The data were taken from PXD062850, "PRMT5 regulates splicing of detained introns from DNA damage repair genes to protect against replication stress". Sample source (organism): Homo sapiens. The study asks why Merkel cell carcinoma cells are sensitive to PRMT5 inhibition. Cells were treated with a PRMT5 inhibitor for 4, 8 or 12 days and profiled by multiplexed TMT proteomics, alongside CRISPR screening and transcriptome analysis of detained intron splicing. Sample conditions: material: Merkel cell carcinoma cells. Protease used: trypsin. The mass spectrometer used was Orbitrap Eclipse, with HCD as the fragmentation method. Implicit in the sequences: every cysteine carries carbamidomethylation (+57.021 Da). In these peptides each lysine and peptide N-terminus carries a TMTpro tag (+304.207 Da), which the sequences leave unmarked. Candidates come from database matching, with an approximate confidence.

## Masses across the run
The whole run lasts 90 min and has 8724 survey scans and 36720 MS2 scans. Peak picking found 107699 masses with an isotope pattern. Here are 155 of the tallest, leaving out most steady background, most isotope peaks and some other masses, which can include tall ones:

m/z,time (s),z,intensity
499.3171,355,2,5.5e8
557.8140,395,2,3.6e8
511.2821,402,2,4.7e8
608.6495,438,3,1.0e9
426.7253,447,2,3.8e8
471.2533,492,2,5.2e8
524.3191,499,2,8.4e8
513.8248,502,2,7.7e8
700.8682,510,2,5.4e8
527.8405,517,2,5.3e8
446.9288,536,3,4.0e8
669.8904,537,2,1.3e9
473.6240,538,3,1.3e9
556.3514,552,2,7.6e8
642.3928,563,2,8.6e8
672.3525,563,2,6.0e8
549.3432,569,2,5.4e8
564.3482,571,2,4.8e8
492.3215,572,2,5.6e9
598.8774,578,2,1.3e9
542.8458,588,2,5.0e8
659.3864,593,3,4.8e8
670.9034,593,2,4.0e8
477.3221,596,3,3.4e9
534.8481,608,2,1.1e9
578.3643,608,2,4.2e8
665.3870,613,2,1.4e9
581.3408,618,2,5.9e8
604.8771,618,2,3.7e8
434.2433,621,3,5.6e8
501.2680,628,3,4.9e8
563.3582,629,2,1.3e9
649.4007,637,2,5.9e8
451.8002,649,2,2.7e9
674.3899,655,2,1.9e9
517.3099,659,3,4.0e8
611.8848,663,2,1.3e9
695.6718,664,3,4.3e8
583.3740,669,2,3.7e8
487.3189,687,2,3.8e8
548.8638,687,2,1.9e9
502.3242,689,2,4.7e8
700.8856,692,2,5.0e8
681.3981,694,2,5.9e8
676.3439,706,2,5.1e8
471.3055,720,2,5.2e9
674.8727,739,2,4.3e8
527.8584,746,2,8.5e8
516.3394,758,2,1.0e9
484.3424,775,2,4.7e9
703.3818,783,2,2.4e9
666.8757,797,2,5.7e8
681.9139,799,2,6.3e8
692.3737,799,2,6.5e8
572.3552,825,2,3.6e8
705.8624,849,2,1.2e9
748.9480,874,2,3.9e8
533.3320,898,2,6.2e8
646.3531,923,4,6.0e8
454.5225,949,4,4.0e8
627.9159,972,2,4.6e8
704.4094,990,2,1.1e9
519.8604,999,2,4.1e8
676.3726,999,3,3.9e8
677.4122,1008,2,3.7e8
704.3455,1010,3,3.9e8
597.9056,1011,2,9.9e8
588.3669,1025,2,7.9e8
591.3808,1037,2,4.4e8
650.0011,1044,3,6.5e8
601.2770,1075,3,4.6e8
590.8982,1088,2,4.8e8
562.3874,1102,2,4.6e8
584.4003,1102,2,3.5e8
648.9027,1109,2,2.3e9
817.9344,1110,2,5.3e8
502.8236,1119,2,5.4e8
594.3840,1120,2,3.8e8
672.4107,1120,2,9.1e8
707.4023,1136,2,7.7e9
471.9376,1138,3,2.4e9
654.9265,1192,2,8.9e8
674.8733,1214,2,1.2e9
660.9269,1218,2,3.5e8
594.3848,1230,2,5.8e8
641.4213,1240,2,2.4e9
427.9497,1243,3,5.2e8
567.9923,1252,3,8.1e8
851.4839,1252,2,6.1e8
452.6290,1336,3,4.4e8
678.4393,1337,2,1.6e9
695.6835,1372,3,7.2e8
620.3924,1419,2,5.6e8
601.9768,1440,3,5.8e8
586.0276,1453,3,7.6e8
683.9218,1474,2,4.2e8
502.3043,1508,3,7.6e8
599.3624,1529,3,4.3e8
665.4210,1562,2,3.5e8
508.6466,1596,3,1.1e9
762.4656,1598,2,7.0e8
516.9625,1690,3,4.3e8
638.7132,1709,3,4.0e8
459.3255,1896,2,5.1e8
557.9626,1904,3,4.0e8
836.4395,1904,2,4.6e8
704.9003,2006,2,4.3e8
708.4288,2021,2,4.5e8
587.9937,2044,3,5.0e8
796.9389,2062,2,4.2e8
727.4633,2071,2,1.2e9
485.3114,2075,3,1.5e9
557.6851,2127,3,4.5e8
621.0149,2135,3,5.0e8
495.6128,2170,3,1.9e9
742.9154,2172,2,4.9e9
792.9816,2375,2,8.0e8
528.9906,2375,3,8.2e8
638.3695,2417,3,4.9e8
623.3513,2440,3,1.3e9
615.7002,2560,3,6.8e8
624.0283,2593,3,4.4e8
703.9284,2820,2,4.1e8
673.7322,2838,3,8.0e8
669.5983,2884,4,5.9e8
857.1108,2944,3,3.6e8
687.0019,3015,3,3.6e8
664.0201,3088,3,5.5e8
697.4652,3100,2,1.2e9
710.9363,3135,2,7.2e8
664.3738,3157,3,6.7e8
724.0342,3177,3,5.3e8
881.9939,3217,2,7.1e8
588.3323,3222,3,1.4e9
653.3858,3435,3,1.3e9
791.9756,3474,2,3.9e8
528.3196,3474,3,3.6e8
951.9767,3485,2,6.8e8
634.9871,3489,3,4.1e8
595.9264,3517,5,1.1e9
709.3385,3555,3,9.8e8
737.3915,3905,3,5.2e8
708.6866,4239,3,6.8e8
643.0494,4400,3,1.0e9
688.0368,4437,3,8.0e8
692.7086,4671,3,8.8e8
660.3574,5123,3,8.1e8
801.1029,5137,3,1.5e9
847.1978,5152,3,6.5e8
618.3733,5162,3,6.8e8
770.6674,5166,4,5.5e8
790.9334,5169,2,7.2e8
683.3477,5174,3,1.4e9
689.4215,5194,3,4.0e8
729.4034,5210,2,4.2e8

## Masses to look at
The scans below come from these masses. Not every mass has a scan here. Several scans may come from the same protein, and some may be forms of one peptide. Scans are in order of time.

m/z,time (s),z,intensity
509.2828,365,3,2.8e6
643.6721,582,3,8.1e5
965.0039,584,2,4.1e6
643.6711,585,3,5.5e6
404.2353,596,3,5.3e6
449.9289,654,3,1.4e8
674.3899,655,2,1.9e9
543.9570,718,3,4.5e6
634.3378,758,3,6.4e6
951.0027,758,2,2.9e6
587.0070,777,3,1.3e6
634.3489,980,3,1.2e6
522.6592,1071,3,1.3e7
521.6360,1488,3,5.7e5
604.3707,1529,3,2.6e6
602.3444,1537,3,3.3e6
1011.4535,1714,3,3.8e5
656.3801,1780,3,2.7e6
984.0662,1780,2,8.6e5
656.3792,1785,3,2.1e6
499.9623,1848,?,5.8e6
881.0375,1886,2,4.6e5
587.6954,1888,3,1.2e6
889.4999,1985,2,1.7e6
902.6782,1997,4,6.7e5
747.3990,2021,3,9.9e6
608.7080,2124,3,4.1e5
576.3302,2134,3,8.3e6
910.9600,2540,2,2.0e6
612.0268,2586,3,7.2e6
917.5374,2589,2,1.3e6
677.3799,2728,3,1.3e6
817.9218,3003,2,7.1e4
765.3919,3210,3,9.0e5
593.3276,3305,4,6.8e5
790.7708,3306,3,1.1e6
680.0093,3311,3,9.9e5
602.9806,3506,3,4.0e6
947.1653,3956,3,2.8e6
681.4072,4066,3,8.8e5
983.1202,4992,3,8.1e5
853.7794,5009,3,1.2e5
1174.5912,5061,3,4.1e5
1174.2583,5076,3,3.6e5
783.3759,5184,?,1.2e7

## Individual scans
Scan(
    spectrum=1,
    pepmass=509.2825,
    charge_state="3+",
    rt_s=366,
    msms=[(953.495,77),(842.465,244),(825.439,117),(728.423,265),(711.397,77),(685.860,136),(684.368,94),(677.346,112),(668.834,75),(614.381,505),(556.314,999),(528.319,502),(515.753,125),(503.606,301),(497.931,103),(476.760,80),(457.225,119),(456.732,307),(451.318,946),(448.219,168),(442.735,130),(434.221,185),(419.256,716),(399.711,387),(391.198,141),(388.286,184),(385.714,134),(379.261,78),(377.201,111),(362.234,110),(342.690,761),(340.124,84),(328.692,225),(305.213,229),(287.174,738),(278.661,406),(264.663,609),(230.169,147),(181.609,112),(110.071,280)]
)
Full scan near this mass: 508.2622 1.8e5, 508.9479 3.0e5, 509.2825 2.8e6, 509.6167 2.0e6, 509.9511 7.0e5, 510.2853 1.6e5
What each peak is: {"451.318": "y1", "614.381": "y2", "728.423": "y3", "842.465": "y4", "362.234": "b1", "419.256": "b2", "556.314": "b3", "278.661": "b3^2", "684.368": "b4", "342.690": "b4^2", "399.711": "b5^2", "456.732": "b6^2", "711.397": "y3-17", "825.439": "y4-17", "953.495": "y5-17", "391.198": "b5-17^2", "448.219": "b6-17^2", "528.319": "a3", "503.606": "prec-17^3", "110.071": "H immonium", "305.213": "tag ion"}
Match: GGHQNNYK (90%)

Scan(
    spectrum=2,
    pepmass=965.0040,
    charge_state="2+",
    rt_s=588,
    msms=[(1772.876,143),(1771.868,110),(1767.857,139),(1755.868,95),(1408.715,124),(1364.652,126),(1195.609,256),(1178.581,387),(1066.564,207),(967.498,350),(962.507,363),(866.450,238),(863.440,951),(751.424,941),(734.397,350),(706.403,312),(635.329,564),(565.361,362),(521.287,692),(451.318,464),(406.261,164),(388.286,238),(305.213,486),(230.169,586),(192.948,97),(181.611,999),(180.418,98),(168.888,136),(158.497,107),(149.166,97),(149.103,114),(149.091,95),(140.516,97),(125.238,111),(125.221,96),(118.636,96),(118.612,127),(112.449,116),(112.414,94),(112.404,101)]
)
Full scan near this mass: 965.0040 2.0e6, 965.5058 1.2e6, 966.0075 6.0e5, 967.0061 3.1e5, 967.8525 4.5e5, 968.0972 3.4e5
What each peak is: {"451.318": "y1", "565.361": "y2", "751.424": "y4", "866.450": "y5", "967.498": "y6", "1066.564": "y7", "1195.609": "y8", "1408.715": "y10", "406.261": "b1", "521.287": "b2", "635.329": "b3", "734.397": "b4", "863.440": "b5", "962.507": "b6", "1178.581": "b8", "1364.652": "b10", "706.403": "a4", "305.213": "tag ion"}
Match: TDNVEVTDGENK (99%)
From: PHD finger protein 3 (PHF3, Q92576)

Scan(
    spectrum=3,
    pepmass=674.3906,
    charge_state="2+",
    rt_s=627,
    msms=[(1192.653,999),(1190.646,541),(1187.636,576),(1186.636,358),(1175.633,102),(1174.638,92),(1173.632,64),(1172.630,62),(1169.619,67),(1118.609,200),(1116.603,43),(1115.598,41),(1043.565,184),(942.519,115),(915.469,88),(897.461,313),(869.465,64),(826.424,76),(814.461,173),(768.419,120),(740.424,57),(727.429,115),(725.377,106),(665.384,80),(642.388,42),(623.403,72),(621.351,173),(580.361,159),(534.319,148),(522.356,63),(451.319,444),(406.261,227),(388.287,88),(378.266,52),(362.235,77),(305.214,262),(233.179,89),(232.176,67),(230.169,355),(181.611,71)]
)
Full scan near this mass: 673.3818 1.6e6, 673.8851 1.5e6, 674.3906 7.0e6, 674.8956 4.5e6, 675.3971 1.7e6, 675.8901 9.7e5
What each peak is: {"451.319": "y1", "522.356": "y2", "623.403": "y3", "362.235": "b1", "725.377": "b4", "826.424": "b5", "897.461": "b6", "869.465": "a6", "665.384": "prec-18^2", "305.214": "tag ion"}
Match: GSFETAK (95%)
From: UBX domain-containing protein 7 (UBXN7, O94888)

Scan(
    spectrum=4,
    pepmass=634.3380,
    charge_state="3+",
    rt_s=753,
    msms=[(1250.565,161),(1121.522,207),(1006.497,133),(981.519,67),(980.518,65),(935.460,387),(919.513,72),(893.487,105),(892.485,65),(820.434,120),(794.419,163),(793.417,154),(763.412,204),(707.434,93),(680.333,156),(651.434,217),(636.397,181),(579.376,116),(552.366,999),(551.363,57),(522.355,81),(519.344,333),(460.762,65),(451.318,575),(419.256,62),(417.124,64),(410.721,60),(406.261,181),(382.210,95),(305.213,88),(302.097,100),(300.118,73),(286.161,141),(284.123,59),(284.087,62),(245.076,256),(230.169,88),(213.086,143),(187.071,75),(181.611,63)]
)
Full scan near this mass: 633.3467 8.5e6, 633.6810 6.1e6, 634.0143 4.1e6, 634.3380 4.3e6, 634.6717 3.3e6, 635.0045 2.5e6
What each peak is: {"451.318": "y1", "552.366": "y2", "651.434": "y3", "406.261": "b1", "519.344": "b2", "763.412": "b4", "820.434": "b5", "935.460": "b6", "1006.497": "b7", "1121.522": "b8", "1250.565": "b9", "187.071": "int. EG", "245.076": "int. DE", "284.087": "int. DEG-18", "302.097": "int. DEG", "417.124": "int. DEGD", "305.213": "tag ion"}
Match: TIDEGDADEVTK (99%)
From: Lysine-specific demethylase 3B (KDM3B, Q7LBC6)

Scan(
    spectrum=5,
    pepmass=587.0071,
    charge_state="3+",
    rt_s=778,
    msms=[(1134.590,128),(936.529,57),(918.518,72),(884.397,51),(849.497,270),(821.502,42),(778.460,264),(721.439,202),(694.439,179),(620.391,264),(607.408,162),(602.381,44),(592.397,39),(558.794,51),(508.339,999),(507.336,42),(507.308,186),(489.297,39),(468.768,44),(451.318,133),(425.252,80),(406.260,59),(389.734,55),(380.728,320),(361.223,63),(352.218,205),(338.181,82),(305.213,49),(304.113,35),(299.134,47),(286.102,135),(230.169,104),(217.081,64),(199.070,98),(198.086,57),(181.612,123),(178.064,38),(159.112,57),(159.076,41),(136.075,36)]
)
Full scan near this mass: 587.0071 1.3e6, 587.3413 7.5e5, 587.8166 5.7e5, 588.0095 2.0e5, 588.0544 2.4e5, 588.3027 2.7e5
What each peak is: {"451.318": "y1", "508.339": "y2", "607.408": "y3", "694.439": "y4", "406.260": "b1", "507.308": "b2", "620.391": "b3", "721.439": "b4", "778.460": "b5", "849.497": "b6", "936.529": "b7", "489.297": "b2-18", "602.381": "b3-18", "918.518": "b7-18", "1134.590": "b9-18", "592.397": "a3", "821.502": "a6", "159.076": "int. TG", "199.070": "int. SE-18", "217.081": "int. SE", "286.102": "int. SES-18", "304.113": "int. SES", "305.213": "tag ion"}
Match: TTITGASESVGK (99%)
From: UBX domain-containing protein 7 (UBXN7, O94888)

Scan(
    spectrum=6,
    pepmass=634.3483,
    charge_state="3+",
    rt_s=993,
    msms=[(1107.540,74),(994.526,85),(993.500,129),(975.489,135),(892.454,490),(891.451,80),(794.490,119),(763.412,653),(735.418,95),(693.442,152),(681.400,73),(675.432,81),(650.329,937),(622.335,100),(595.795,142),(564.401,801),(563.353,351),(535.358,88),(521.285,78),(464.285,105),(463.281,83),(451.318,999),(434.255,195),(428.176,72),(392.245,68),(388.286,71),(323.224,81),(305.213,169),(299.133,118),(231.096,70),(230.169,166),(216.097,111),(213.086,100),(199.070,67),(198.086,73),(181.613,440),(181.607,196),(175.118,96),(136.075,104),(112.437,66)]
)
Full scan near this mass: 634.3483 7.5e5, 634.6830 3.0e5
What each peak is: {"451.318": "y1", "564.401": "y2", "693.442": "y3", "794.490": "y4", "434.255": "b1", "521.285": "b2", "650.329": "b3", "763.412": "b4", "892.454": "b5", "993.500": "b6", "1107.540": "b7", "675.432": "y3-18", "975.489": "b6-18", "622.335": "a3", "735.418": "a4", "198.086": "int. TN-18", "213.086": "int. ET-18", "216.097": "int. TN", "231.096": "int. ET", "305.213": "tag ion"}
Match: ESEIETNTELK (99%)
From: Zinc finger protein 318 (ZNF318, Q5VUA4)

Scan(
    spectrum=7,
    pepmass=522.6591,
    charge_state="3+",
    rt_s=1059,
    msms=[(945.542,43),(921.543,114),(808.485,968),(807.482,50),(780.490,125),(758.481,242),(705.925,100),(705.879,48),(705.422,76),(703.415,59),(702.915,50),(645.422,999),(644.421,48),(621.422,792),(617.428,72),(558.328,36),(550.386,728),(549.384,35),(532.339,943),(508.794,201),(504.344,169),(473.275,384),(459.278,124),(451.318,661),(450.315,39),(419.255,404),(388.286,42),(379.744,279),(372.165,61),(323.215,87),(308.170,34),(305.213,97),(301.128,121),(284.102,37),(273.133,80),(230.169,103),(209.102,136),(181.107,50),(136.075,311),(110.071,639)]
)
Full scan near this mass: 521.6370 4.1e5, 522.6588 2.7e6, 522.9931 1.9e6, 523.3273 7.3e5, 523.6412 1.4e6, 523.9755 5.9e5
What each peak is: {"451.318": "y1", "550.386": "y2", "621.422": "y3", "758.481": "y4", "379.744": "y4^2", "921.543": "y5", "419.255": "b1", "532.339": "b2", "645.422": "b3", "808.485": "b4", "945.542": "b5", "473.275": "b5^2", "508.794": "b6^2", "558.328": "b7^2", "504.344": "a2", "617.428": "a3", "780.490": "a4", "181.107": "int. HA-28", "209.102": "int. HA", "273.133": "int. YH-28", "301.128": "int. YH", "308.170": "int. HAV", "372.165": "int. YHA", "110.071": "H immonium", "136.075": "Y immonium", "305.213": "tag ion"}
Match: NIIYHAVK (65%); or NILYHAVK (35%)
Mass alone cannot separate the I and L versions.
From: Lysine-specific demethylase 3B (KDM3B, Q7LBC6) (or a close relative)

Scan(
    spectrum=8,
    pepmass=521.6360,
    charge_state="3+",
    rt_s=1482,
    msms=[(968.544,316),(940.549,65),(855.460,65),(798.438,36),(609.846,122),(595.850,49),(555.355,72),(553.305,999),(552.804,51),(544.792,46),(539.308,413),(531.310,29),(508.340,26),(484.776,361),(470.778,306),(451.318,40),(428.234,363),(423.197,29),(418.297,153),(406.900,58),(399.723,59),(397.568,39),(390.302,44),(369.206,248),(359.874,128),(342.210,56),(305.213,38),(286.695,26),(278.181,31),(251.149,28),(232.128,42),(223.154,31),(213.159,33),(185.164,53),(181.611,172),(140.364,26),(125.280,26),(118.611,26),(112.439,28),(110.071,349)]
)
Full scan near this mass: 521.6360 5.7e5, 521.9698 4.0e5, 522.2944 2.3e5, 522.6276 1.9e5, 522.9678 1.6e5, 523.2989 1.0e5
What each peak is: {"232.128": "y2", "418.297": "b1", "555.355": "b2", "278.181": "b2^2", "342.210": "b3^2", "798.438": "b4", "399.723": "b4^2", "855.460": "b5", "428.234": "b5^2", "968.544": "b6", "484.776": "b6^2", "553.305": "b7^2", "609.846": "b8^2", "544.792": "b7-17^2", "390.302": "a1", "940.549": "a6", "185.164": "int. LV-28", "213.159": "int. LV", "223.154": "int. IH-28", "251.149": "int. IH", "423.197": "int. DGIH", "110.071": "H immonium", "305.213": "tag ion"}
Match: IHQDGIHILVN (99%)
From: UDP-N-acetylglucosamine--peptide N-acetylglucosaminyltransferase 110 kDa subunit (OGT, O15294)

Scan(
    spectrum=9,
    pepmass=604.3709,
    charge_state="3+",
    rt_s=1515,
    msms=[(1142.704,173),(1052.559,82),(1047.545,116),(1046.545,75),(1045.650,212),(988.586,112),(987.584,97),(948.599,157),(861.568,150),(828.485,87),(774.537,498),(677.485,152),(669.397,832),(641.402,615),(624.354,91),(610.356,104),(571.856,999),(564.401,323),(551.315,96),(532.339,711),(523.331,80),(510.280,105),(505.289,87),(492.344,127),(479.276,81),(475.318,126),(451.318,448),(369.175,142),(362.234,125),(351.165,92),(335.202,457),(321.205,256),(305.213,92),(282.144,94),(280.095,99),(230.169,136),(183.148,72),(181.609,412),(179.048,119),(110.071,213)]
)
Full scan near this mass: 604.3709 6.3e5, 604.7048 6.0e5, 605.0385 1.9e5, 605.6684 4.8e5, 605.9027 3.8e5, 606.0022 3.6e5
What each peak is: {"451.318": "y1", "564.401": "y2", "677.485": "y3", "774.537": "y4", "861.568": "y5", "948.599": "y6", "1045.650": "y7", "523.331": "y7^2", "1142.704": "y8", "571.856": "y8^2", "362.234": "b1", "475.318": "b2", "532.339": "b3", "669.397": "b4", "335.202": "b4^2", "624.354": "b10^2", "510.280": "b8-18^2", "641.402": "a4", "282.144": "int. PPS", "369.175": "int. PPSS", "110.071": "H immonium", "305.213": "tag ion"}
Match: GLGHPPSSPLLK (99%)
From: Protein Wiz (WIZ, O95785)

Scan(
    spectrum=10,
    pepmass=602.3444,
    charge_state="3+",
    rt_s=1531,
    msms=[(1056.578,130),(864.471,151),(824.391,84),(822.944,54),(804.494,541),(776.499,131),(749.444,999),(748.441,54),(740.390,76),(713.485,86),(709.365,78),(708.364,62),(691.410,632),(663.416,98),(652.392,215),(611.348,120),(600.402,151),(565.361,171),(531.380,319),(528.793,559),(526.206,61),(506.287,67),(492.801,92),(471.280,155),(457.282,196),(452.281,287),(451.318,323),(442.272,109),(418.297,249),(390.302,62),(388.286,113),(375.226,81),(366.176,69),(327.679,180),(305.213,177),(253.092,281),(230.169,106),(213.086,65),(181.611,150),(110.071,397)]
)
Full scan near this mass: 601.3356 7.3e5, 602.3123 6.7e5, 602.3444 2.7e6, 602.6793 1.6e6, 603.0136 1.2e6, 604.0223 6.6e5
What each peak is: {"451.318": "y1", "565.361": "y2", "652.392": "y3", "749.444": "y4", "375.226": "y4^2", "864.471": "y5", "418.297": "b1", "531.380": "b2", "691.410": "b3", "804.494": "b4", "471.280": "b5^2", "1056.578": "b6", "528.793": "b6^2", "390.302": "a1", "663.416": "a3", "776.499": "a4", "213.086": "int. DP", "253.092": "int. HD", "366.176": "int. LHD", "526.206": "int. CLHD", "110.071": "H immonium", "305.213": "tag ion"}
Match: LLCLHDPSNK (99%)
From: Lysine-specific demethylase 3B (KDM3B, Q7LBC6)

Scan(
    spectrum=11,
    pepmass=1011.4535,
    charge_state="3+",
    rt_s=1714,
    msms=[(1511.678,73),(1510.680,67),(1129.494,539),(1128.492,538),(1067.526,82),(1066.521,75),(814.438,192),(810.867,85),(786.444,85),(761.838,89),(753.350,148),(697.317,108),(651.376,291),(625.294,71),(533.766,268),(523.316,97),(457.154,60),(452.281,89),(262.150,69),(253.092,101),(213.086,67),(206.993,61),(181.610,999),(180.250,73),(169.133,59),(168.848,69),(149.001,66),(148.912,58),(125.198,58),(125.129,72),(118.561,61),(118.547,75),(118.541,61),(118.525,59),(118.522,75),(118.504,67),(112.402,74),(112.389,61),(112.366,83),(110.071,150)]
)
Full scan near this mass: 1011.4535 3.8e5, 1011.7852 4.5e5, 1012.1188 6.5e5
What each peak is: {"262.150": "y2", "625.294": "y5", "753.350": "y6", "1128.492": "y9", "1510.680": "y13", "452.281": "b1", "523.316": "b2", "651.376": "b3", "814.438": "b4", "1066.521": "b6", "533.766": "b6^2", "697.317": "b9^2", "761.838": "b10^2", "786.444": "a4", "213.086": "int. DP", "253.092": "int. HD", "457.154": "int. PDDE", "110.071": "H immonium", "1067.526": "b6+i", "1129.494": "y9+i", "1511.678": "y13+i"}
Match: FAQYHDPDDEPVADPYDQSFESR (99%)
From: Mitogen-activated protein kinase 14 (MAPK14, Q16539)

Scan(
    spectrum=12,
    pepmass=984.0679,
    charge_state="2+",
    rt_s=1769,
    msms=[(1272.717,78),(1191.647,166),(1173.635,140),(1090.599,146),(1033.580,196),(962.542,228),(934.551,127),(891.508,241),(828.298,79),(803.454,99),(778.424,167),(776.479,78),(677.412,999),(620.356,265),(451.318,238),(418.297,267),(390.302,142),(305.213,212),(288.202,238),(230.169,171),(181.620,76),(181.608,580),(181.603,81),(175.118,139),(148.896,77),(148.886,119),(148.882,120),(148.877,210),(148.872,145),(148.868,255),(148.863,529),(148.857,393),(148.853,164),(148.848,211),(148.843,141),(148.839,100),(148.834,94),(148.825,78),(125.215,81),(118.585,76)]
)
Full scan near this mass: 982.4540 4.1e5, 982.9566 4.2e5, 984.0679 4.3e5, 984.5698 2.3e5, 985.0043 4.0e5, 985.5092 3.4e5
What each peak is: {"451.318": "y1", "677.412": "y3", "776.479": "y4", "934.551": "y6", "418.297": "b1", "620.356": "b3", "778.424": "b5", "891.508": "b6", "962.542": "b7", "1033.580": "b8", "1090.599": "b9", "1191.647": "b10", "1173.635": "b10-18", "1272.717": "b11-18", "390.302": "a1", "305.213": "tag ion"}
Match: ISDTGLAAGTVPEK (99%)
From: Lysine-specific demethylase 3B (KDM3B, Q7LBC6)

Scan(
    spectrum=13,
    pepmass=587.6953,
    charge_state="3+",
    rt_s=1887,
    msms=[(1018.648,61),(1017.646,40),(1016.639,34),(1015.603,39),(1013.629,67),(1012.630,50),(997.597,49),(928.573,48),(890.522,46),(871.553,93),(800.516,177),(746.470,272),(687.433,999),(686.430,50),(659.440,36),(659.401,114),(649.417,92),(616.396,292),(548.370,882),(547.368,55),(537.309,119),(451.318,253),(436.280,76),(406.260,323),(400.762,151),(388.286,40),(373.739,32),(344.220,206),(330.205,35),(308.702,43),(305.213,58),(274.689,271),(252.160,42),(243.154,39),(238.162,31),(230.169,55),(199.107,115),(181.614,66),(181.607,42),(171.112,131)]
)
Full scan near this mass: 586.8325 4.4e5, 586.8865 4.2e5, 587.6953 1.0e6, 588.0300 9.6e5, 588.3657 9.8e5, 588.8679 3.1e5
What each peak is: {"451.318": "y1", "548.370": "y2", "274.689": "y2^2", "649.417": "y3", "746.470": "y4", "373.739": "y4^2", "890.522": "y6", "406.260": "b1", "616.396": "b3", "687.433": "b4", "800.516": "b5", "871.553": "b6", "928.573": "b7", "1015.603": "b8", "997.597": "b8-18", "659.440": "a4", "171.112": "int. PT-28", "199.107": "int. PT", "305.213": "tag ion"}
Match: TPLALAGSPTPK (99%)
From: Protein Wiz (WIZ, O95785)

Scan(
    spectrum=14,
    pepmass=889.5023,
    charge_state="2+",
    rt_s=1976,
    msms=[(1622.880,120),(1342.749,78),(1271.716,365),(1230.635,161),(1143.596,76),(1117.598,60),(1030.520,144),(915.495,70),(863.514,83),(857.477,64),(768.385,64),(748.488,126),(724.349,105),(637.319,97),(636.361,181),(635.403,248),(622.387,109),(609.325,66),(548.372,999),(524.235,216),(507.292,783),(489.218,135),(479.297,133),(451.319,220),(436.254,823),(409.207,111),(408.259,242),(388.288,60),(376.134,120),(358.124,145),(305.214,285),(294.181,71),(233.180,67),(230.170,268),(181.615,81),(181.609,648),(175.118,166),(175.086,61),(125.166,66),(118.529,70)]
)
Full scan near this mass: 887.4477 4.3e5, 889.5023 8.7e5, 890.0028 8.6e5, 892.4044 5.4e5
What each peak is: {"451.319": "y1", "548.372": "y2", "635.403": "y3", "748.488": "y4", "863.514": "y5", "1271.716": "y9", "636.361": "y9^2", "1342.749": "y10", "436.254": "b1", "507.292": "b2", "915.495": "b6", "1030.520": "b7", "1143.596": "b8", "1230.635": "b9", "408.259": "a1", "479.297": "a2", "294.181": "int. PPV", "409.207": "int. PPVD", "524.235": "int. PPVDD", "637.319": "int. PPVDDL", "305.214": "tag ion"}
Match: MAPPVDDLSPK (99%)
From: PHD finger protein 3 (PHF3, Q92576)

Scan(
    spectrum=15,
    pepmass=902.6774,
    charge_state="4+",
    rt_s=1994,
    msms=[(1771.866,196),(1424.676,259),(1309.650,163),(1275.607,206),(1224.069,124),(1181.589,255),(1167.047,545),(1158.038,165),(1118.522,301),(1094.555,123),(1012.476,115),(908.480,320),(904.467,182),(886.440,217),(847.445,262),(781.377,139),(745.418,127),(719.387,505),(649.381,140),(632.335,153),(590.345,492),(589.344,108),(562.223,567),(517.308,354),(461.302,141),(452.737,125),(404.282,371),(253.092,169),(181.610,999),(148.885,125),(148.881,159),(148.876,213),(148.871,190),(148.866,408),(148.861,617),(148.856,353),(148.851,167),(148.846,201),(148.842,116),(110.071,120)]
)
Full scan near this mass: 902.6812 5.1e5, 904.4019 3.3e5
What each peak is: {"517.308": "y4", "632.335": "y5", "745.418": "y6", "908.480": "y7", "1094.555": "y8", "1181.589": "y9", "1309.650": "y10", "1424.676": "y11", "781.377": "y12^2", "1771.866": "y14", "886.440": "y14^2", "1012.476": "y16^2", "1118.522": "y18^2", "1167.047": "y19^2", "1224.069": "y20^2", "404.282": "b1", "461.302": "b2", "590.345": "b3", "719.387": "b4", "847.445": "b5", "904.467": "b6", "1275.607": "b9", "1158.038": "y19-18^2", "253.092": "int. DH", "562.223": "int. PPDHD", "110.071": "H immonium"}
Match: VGEEQGQENPPDHDPIHDQSWYLDQTLR (99%)
From: Lysine-specific demethylase 3B (KDM3B, Q7LBC6)

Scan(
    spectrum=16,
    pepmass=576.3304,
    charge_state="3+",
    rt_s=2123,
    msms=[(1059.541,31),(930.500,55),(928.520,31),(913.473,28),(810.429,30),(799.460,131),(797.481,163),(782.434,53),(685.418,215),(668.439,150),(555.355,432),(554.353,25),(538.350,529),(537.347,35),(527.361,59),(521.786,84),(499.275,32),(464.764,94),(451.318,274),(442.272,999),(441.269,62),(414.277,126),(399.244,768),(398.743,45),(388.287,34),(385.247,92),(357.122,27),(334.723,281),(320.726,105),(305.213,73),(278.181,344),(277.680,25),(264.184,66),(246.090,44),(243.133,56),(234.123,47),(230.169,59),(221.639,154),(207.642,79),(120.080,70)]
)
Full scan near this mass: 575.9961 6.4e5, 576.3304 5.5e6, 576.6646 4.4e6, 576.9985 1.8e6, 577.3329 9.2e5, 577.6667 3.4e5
What each peak is: {"451.318": "y1", "538.350": "y2", "685.418": "y3", "799.460": "y4", "930.500": "y5", "1059.541": "y6", "442.272": "b1", "221.639": "b1^2", "555.355": "b2", "278.181": "b2^2", "668.439": "b3", "334.723": "b3^2", "797.481": "b4", "399.244": "b4^2", "928.520": "b5", "464.764": "b5^2", "521.786": "b6^2", "782.434": "y4-17", "913.473": "y5-17", "537.347": "b2-18", "414.277": "a1", "527.361": "a2", "243.133": "int. LE", "246.090": "int. MN", "120.080": "F immonium", "305.213": "tag ion"}
Match: HILEMNFSK (99%)
From: Protein Wiz (WIZ, O95785)

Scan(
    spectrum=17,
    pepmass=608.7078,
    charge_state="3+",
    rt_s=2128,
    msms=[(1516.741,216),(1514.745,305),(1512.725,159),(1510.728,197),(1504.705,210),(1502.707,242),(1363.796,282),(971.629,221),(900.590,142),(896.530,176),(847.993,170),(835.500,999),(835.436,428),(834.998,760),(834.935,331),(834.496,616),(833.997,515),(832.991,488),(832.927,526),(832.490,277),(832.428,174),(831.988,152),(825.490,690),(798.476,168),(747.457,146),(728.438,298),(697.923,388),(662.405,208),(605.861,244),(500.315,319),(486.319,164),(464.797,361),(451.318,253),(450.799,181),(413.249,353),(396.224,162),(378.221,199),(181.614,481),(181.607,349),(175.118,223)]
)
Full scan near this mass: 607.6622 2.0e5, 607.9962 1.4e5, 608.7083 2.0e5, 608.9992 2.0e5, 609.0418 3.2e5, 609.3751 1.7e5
What each peak is: {"175.118": "y1", "728.438": "y8", "825.490": "y9", "413.249": "y9^2", "896.530": "y10", "1363.796": "y15", "464.797": "b6^2", "500.315": "b7^2", "605.861": "b10^2", "662.405": "b11^2", "697.923": "b12^2", "747.457": "b13^2", "798.476": "b5-17", "396.224": "int. PGGLA"}
Match: RPSLGLAPGGLAVVGR (99%)
From: Protein Wiz (WIZ, O95785)

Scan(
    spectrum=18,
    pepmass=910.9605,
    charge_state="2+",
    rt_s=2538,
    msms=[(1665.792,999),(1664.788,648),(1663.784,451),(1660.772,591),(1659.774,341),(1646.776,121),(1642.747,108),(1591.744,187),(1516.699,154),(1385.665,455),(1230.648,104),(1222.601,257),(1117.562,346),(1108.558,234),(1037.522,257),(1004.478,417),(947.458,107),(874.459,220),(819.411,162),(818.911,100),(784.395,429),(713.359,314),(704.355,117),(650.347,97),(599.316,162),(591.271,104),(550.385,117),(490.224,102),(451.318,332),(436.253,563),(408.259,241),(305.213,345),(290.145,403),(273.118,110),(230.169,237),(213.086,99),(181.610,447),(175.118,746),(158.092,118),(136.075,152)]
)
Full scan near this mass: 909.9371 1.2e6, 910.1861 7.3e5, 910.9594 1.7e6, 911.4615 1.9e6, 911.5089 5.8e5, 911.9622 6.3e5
What each peak is: {"175.118": "y1", "290.145": "y2", "490.224": "y4", "591.271": "y5", "704.355": "y6", "874.459": "y8", "1037.522": "y9", "1108.558": "y10", "1222.601": "y11", "1385.665": "y12", "436.253": "b1", "599.316": "b2", "713.359": "b3", "784.395": "b4", "947.458": "b5", "1004.478": "b6", "1117.562": "b7", "1230.648": "b8", "158.092": "y1-17", "273.118": "y2-17", "408.259": "a1", "136.075": "Y immonium", "305.213": "tag ion"}
Match: MYNAYGLITAEDR (99%)
From: Lysine-specific demethylase 3B (KDM3B, Q7LBC6)

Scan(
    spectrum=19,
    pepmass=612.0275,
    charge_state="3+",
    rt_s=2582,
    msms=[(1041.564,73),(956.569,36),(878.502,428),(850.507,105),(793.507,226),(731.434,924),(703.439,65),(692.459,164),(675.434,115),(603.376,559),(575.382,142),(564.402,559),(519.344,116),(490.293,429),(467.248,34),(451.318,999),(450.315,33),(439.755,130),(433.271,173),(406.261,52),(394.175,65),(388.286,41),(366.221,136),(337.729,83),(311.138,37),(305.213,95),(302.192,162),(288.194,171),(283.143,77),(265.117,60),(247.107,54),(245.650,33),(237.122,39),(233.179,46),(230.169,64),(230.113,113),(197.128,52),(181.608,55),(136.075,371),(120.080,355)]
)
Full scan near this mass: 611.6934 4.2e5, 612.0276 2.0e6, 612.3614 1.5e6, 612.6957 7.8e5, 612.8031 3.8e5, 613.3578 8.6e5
What each peak is: {"451.318": "y1", "564.402": "y2", "692.459": "y3", "793.507": "y4", "956.569": "y5", "433.271": "b1", "490.293": "b2", "603.376": "b3", "731.434": "b4", "878.502": "b5", "1041.564": "b6", "675.434": "y3-17", "575.382": "a3", "703.439": "a4", "850.507": "a5", "230.113": "int. TQ", "237.122": "int. YT-28", "247.107": "int. YT-18", "265.117": "int. YT", "283.143": "int. FY-28", "311.138": "int. FY", "120.080": "F immonium", "136.075": "Y immonium", "305.213": "tag ion"}
Match: QGIQFYTQLK (99%)
From: Methylmalonate-semialdehyde/malonate-semialdehyde dehydrogenase [acylating], mitochondrial (ALDH6A1, Q02252)

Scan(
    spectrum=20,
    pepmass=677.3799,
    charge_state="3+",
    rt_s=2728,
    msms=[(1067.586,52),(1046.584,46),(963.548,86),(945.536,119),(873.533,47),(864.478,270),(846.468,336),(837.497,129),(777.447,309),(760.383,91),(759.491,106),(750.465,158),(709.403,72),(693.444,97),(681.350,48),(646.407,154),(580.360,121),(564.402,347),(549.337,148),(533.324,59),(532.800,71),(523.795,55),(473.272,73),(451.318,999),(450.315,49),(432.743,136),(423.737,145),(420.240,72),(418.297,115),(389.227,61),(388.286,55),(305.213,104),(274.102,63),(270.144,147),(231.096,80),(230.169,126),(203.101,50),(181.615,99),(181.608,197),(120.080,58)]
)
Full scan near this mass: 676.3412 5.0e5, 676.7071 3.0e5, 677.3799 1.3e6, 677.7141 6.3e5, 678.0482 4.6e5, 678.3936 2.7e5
What each peak is: {"451.318": "y1", "564.402": "y2", "693.444": "y3", "750.465": "y4", "837.497": "y5", "1067.586": "y7", "418.297": "b1", "549.337": "b2", "777.447": "b4", "864.478": "b5", "963.548": "b6", "846.468": "b5-18", "945.536": "b6-18", "1046.584": "b7-18", "203.101": "int. TE-28", "231.096": "int. TE", "274.102": "int. ESG", "305.213": "tag ion"}
Match: LMEVSVTESGEIK (99%)
From: Lysine-specific demethylase 3B (KDM3B, Q7LBC6)
Another precursor seems to contribute: DLLLNTMSQEEK (3+, m/z 677.04): b2 533.324, y2 580.360, b3 646.407, y3 709.403, b4 759.491, b5 873.533

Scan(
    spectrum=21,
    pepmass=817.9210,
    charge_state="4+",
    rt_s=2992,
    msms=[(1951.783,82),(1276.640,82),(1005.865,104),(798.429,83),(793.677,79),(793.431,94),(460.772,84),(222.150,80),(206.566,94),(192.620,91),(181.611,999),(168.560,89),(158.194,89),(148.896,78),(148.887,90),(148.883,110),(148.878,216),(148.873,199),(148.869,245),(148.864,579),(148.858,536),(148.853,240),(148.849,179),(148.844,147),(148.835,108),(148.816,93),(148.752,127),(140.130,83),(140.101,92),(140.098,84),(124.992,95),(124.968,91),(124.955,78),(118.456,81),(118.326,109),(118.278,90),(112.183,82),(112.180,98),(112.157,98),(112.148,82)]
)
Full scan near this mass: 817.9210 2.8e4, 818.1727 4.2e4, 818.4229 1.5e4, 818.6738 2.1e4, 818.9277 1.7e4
What each peak is: nothing assigned
Match: unidentified

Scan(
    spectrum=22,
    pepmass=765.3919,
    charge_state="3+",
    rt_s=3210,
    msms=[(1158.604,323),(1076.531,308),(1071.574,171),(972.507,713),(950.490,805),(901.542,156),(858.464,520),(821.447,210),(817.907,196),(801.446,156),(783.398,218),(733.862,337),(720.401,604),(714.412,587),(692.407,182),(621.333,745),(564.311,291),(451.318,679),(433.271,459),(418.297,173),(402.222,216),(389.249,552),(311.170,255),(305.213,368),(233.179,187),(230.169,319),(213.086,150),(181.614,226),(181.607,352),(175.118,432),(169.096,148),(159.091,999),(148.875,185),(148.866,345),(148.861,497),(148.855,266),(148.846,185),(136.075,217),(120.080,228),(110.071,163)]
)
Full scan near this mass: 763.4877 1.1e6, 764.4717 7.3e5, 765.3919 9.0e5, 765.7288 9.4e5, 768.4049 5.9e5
What each peak is: {"175.118": "y1", "389.249": "y3", "714.412": "y6", "801.446": "y7", "858.464": "y8", "972.507": "y9", "1071.574": "y10", "1158.604": "y11", "433.271": "b1", "564.311": "b2", "621.333": "b3", "720.401": "b4", "821.447": "b5", "950.490": "b6", "692.407": "a4", "159.091": "W immonium", "305.213": "tag ion"}
Match: QMGVTEWSVNGSPIDTLR (99%)
From: Protein Wiz (WIZ, O95785)

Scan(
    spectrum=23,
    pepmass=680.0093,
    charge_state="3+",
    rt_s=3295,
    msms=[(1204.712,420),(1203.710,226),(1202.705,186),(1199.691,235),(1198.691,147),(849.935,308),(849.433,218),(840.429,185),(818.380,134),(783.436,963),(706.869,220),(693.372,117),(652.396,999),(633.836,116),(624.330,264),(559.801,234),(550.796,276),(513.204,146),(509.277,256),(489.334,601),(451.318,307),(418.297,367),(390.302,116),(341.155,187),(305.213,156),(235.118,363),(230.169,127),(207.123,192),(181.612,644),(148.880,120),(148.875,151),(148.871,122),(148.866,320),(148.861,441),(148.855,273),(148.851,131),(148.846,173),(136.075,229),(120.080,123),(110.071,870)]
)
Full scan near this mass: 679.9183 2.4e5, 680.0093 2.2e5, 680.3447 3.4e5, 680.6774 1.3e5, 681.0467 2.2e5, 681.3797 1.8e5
What each peak is: {"341.155": "y3", "513.204": "y5", "418.297": "b1", "489.334": "b2", "652.396": "b3", "783.436": "b4", "509.277": "b6^2", "559.801": "b7^2", "706.869": "b9^2", "849.433": "b12^2", "550.796": "b7-18^2", "624.330": "b8-18^2", "840.429": "b12-18^2", "390.302": "a1", "207.123": "int. PH-28", "235.118": "int. PH", "110.071": "H immonium", "120.080": "F immonium", "136.075": "Y immonium", "305.213": "tag ion", "849.935": "b12^2+i"}
Match: LAYMPHTFFIGDHAN (99%)
From: UDP-N-acetylglucosamine--peptide N-acetylglucosaminyltransferase 110 kDa subunit (OGT, O15294)

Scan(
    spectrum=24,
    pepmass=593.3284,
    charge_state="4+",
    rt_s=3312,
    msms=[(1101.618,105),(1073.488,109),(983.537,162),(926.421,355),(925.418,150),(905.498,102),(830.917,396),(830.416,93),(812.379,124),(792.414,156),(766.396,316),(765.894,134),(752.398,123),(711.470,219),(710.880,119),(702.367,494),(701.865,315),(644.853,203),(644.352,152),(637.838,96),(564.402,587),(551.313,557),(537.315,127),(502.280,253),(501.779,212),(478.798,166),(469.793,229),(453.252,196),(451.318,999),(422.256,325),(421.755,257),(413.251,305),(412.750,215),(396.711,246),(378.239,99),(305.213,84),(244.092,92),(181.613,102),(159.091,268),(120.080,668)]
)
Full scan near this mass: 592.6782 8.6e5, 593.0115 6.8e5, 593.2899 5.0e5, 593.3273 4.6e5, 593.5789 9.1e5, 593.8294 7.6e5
What each peak is: {"451.318": "y1", "564.402": "y2", "711.470": "y3", "792.414": "b4", "396.711": "b4^2", "905.498": "b5", "453.252": "b5^2", "501.779": "b6^2", "1101.618": "b7", "551.313": "b7^2", "644.352": "b8^2", "701.865": "b9^2", "765.894": "b10^2", "830.416": "b11^2", "244.092": "int. DQ", "120.080": "F immonium", "159.091": "W immonium", "305.213": "tag ion", "502.280": "b6^2+i", "644.853": "b8^2+i", "702.367": "b9^2+i"}
Match: RTDDIPVWDQEFLK (99%)
From: S-phase kinase-associated protein 1 (SKP1, P63208)

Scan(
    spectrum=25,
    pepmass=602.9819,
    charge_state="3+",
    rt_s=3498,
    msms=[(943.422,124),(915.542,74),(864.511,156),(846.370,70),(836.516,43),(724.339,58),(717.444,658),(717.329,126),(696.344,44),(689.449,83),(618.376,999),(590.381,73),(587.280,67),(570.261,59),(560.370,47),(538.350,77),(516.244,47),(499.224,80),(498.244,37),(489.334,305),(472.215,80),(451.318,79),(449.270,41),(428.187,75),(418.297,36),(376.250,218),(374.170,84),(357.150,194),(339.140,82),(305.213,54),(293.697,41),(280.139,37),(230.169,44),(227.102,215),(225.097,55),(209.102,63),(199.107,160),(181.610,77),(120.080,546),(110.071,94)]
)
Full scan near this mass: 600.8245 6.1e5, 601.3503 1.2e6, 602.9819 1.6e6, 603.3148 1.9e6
What each peak is: {"357.150": "y3", "428.187": "y4", "499.224": "y5", "570.261": "y6", "717.329": "y7", "846.370": "y8", "943.422": "y9", "472.215": "y9^2", "376.250": "b1", "489.334": "b2", "618.376": "b3", "717.444": "b4", "864.511": "b5", "339.140": "y3-18", "590.381": "a3", "689.449": "a4", "836.516": "a5", "199.107": "int. PE-28", "209.102": "int. AH", "225.097": "int. HS", "227.102": "int. PE", "280.139": "int. AAH", "374.170": "int. FPE", "516.244": "int. PEFAA", "587.280": "int. PEFAAA", "110.071": "H immonium", "120.080": "F immonium", "305.213": "tag ion"}
Match: ALEVFPEFAAAHSN (99%)
From: UDP-N-acetylglucosamine--peptide N-acetylglucosaminyltransferase 110 kDa subunit (OGT, O15294)

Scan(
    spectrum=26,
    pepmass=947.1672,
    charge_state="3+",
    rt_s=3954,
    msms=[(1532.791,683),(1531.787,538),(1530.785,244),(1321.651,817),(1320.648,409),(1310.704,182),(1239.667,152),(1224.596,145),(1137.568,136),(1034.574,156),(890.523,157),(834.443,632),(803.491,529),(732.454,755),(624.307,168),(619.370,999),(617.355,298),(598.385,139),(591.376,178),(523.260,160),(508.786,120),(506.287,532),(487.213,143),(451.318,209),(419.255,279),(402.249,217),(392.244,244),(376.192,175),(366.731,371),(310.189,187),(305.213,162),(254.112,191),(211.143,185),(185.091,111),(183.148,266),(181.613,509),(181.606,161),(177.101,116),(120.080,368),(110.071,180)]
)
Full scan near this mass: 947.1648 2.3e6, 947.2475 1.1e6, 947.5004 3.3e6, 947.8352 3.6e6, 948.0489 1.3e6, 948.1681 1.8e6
What each peak is: {"376.192": "y4", "523.260": "y5", "624.307": "y6", "834.443": "y8", "1320.648": "y13", "1530.785": "y15", "419.255": "b1", "506.287": "b2", "619.370": "b3", "732.454": "b4", "803.491": "b5", "890.523": "b6", "1034.574": "b8", "591.376": "a3", "183.148": "int. PL-28", "185.091": "int. PS", "211.143": "int. PL", "487.213": "int. PSSSQ", "120.080": "F immonium", "305.213": "tag ion"}
Match: NSILASSGFGAPLPSSSQPLTFGSGR (99%)
From: Lysine-specific demethylase 3B (KDM3B, Q7LBC6)

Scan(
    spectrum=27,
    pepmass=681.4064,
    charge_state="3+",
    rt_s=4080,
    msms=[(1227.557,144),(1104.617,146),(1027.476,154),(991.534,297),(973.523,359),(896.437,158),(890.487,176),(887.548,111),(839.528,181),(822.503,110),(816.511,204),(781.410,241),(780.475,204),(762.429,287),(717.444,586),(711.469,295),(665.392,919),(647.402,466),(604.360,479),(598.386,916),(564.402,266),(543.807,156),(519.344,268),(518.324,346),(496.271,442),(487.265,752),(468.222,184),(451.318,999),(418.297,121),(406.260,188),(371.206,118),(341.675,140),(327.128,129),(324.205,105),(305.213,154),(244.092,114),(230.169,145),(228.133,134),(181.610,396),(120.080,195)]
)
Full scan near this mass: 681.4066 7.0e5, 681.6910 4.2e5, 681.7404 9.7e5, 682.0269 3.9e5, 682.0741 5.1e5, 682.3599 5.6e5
What each peak is: {"451.318": "y1", "598.386": "y2", "711.469": "y3", "839.528": "y4", "406.260": "b1", "519.344": "b2", "647.402": "b3", "762.429": "b4", "890.487": "b5", "991.534": "b6", "1104.617": "b7", "822.503": "y4-17", "973.523": "b6-18", "228.133": "int. VQ", "244.092": "int. QD", "120.080": "F immonium", "305.213": "tag ion"}
Match: TLQDQTLVQIFK (99%)
From: PHD finger protein 3 (PHF3, Q92576)

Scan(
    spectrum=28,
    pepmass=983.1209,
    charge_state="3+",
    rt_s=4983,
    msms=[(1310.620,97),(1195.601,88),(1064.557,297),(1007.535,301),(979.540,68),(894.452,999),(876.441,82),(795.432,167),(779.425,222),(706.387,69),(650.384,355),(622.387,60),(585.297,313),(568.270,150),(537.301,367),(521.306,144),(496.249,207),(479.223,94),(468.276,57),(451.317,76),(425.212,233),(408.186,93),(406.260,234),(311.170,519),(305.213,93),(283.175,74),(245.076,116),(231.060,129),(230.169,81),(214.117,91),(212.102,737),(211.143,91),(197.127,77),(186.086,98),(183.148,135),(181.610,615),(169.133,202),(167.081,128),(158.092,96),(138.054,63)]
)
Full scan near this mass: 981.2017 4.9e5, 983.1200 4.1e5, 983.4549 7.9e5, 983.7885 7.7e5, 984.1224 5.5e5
What each peak is: {"585.297": "y6", "795.432": "y8", "406.260": "b1", "537.301": "b2", "650.384": "b3", "779.425": "b4", "894.452": "b5", "1007.535": "b6", "1064.557": "b7", "1195.601": "b8", "1310.620": "b9", "568.270": "y6-17", "876.441": "b5-18", "622.387": "a3", "979.540": "a6", "158.092": "int. NA-28", "169.133": "int. PV-28", "183.148": "int. PL-28", "186.086": "int. NA", "197.127": "int. PV", "211.143": "int. PL", "212.102": "int. PN", "214.117": "int. NV", "231.060": "int. DD", "245.076": "int. ED", "311.170": "int. PNV", "425.212": "int. PNVN", "496.249": "int. PNVNA", "521.306": "int. PLPNV", "305.213": "tag ion"}
Match: TMLEDLGMDDEGDDDPVPLPNVNAA (90%)
From: S-phase kinase-associated protein 1 (SKP1, P63208)

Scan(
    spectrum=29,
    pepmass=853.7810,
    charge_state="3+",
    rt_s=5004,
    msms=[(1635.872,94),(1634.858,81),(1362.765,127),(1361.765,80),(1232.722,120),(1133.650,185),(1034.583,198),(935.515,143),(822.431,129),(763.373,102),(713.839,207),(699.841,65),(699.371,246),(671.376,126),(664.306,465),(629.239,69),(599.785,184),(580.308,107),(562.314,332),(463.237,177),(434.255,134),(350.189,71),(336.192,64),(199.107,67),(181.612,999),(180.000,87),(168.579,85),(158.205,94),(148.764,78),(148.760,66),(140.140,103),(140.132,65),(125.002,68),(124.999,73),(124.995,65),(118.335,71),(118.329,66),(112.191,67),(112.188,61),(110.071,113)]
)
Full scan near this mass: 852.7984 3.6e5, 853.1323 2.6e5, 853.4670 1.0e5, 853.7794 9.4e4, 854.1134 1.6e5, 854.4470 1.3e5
What each peak is: {"580.308": "y4", "822.431": "y6", "935.515": "y7", "1034.583": "y8", "1133.650": "y9", "1232.722": "y10", "1361.765": "y11", "1634.858": "y14", "434.255": "b1", "562.314": "b2", "699.371": "b3", "350.189": "b3^2", "463.237": "b5^2", "599.785": "b8^2", "664.306": "b9^2", "713.839": "b10^2", "763.373": "b11^2", "671.376": "a3", "629.239": "int. PESGEE", "110.071": "H immonium", "1362.765": "y11+i", "1635.872": "y14+i"}
Match: EQHPESGEEVVVLLEYLER (99%)
From: Zinc finger protein with KRAB and SCAN domains 3 (ZKSCAN3, Q9BRR0) (or a close relative)

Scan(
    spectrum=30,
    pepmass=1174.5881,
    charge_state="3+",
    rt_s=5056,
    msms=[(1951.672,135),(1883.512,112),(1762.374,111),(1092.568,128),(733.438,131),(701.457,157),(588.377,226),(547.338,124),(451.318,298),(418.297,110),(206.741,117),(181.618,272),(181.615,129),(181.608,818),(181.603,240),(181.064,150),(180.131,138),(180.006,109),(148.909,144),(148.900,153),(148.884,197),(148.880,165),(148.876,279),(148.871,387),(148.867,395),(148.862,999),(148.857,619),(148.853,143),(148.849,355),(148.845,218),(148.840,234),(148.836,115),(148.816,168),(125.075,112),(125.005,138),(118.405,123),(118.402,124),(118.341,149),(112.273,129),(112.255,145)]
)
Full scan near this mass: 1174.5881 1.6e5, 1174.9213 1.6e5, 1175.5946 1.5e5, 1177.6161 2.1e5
What each peak is: {"451.318": "y1", "588.377": "y2", "701.457": "y3", "418.297": "b1", "547.338": "b2", "733.438": "b4", "1092.568": "b7"}
Match: IEVSTEEAPEEENDFFNSFTTVLHK selected as M+1 (80%); or IEVSTEEAPEEEN(+0.98)DFFNSFTTVLHK (5%)
The extra dalton could be deamidation or an isotope peak.
From: PHD finger protein 3 (PHF3, Q92576)

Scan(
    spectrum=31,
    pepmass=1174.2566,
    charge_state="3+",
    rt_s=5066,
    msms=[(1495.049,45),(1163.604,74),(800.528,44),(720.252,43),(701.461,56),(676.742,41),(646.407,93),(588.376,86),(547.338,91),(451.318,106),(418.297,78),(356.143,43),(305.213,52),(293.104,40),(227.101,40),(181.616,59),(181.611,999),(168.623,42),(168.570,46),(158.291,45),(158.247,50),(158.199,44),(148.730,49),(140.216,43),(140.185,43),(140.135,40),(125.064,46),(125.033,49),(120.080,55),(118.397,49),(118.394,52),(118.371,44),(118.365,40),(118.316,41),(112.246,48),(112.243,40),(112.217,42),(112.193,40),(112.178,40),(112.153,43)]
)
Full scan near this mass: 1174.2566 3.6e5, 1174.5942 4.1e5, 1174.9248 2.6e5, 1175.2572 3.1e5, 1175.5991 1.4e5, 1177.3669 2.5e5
What each peak is: {"451.318": "y1", "588.376": "y2", "701.461": "y3", "800.528": "y4", "418.297": "b1", "547.338": "b2", "646.407": "b3", "1163.604": "b8", "356.143": "int. PEE", "120.080": "F immonium", "305.213": "tag ion"}
Match: IEVSTEEAPEEENDFFNSFTTVLHK (90%)
From: PHD finger protein 3 (PHF3, Q92576)

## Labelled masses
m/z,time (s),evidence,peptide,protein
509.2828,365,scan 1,GGHQNNYK,-
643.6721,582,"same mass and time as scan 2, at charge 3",TDNVEVTDGENK,PHF3
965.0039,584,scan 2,TDNVEVTDGENK,PHF3
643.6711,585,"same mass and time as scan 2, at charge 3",TDNVEVTDGENK,PHF3
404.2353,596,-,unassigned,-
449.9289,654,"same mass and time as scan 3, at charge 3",GSFETAK,UBXN7
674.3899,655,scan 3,GSFETAK,UBXN7
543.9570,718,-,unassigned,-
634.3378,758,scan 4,TIDEGDADEVTK,KDM3B
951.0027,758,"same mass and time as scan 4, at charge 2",TIDEGDADEVTK,KDM3B
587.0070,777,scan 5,TTITGASESVGK,UBXN7
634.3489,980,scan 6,ESEIETNTELK,ZNF318
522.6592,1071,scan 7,NIIYHAVK (I or L uncertain),KDM3B (or a close relative)
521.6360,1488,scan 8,IHQDGIHILVN,OGT
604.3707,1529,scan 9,GLGHPPSSPLLK,WIZ
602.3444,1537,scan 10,LLCLHDPSNK,KDM3B
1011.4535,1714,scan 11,FAQYHDPDDEPVADPYDQSFESR,MAPK14
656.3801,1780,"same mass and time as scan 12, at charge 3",ISDTGLAAGTVPEK,KDM3B
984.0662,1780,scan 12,ISDTGLAAGTVPEK,KDM3B
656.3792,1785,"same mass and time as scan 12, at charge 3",ISDTGLAAGTVPEK,KDM3B
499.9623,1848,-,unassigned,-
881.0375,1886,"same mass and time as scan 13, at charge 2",TPLALAGSPTPK,WIZ
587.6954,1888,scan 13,TPLALAGSPTPK,WIZ
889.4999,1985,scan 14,MAPPVDDLSPK,PHF3
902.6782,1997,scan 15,VGEEQGQENPPDHDPIHDQSWYLDQTLR,KDM3B
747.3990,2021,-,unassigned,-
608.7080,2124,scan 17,RPSLGLAPGGLAVVGR,WIZ
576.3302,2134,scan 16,HILEMNFSK,WIZ
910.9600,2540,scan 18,MYNAYGLITAEDR,KDM3B
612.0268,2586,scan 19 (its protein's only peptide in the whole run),QGIQFYTQLK,ALDH6A1 (rests on one peptide)
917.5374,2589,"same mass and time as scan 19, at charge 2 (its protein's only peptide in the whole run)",QGIQFYTQLK,ALDH6A1 (rests on one peptide)
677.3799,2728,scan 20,LMEVSVTESGEIK,KDM3B
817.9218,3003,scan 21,unassigned,-
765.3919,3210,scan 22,QMGVTEWSVNGSPIDTLR,WIZ
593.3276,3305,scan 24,RTDDIPVWDQEFLK,SKP1
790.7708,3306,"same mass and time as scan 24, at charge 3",RTDDIPVWDQEFLK,SKP1
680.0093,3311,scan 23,LAYMPHTFFIGDHAN,OGT
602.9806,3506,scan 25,ALEVFPEFAAAHSN,OGT
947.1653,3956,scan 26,NSILASSGFGAPLPSSSQPLTFGSGR,KDM3B
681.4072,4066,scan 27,TLQDQTLVQIFK,PHF3
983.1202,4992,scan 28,TMLEDLGMDDEGDDDPVPLPNVNAA,SKP1
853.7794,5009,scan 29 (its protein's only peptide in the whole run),EQHPESGEEVVVLLEYLER,ZKSCAN3 (or a close relative) (rests on one peptide)
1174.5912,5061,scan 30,IEVSTEEAPEEENDFFNSFTTVLHK selected as M+1 (uncertain),PHF3
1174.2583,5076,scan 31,IEVSTEEAPEEENDFFNSFTTVLHK,PHF3
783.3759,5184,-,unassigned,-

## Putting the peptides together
- Scans 2, 14, 27, 30 and 31: 4 peptides of PHD finger protein 3 (PHF3, Q92576). These scans cover residues 579-590, 1125-1135, 1384-1408 and 1510-1521 of its 2039 residues.
- Scans 3 and 5: 2 peptides of UBX domain-containing protein 7 (UBXN7, O94888). These scans cover residues 21-32 and 152-158 of its 489 residues.
- Scans 4, 7, 10, 12, 15, 18, 20 and 26: 8 peptides of Lysine-specific demethylase 3B (KDM3B, Q7LBC6). These scans cover residues 228-240, 436-449, 464-489, 1390-1399, 1540-1552, 1589-1600, 1632-1659 and 1738-1745 of its 1761 residues. 1 of the peptides could also come from a close relative.
- Scans 8, 23 and 25: 3 peptides of UDP-N-acetylglucosamine--peptide N-acetylglucosaminyltransferase 110 kDa subunit (OGT, O15294). These scans cover residues 353-366, 628-638 and 696-710 of its 1046 residues.
- Scans 9, 13, 16, 17 and 22: 5 peptides of Protein Wiz (WIZ, O95785). These scans cover residues 976-987, 989-1000, 1252-1269, 1478-1493 and 1622-1630 of its 1651 residues.
- Scans 24 and 28: 2 peptides of S-phase kinase-associated protein 1 (SKP1, P63208). These scans cover residues 29-53 and 81-94 of its 163 residues.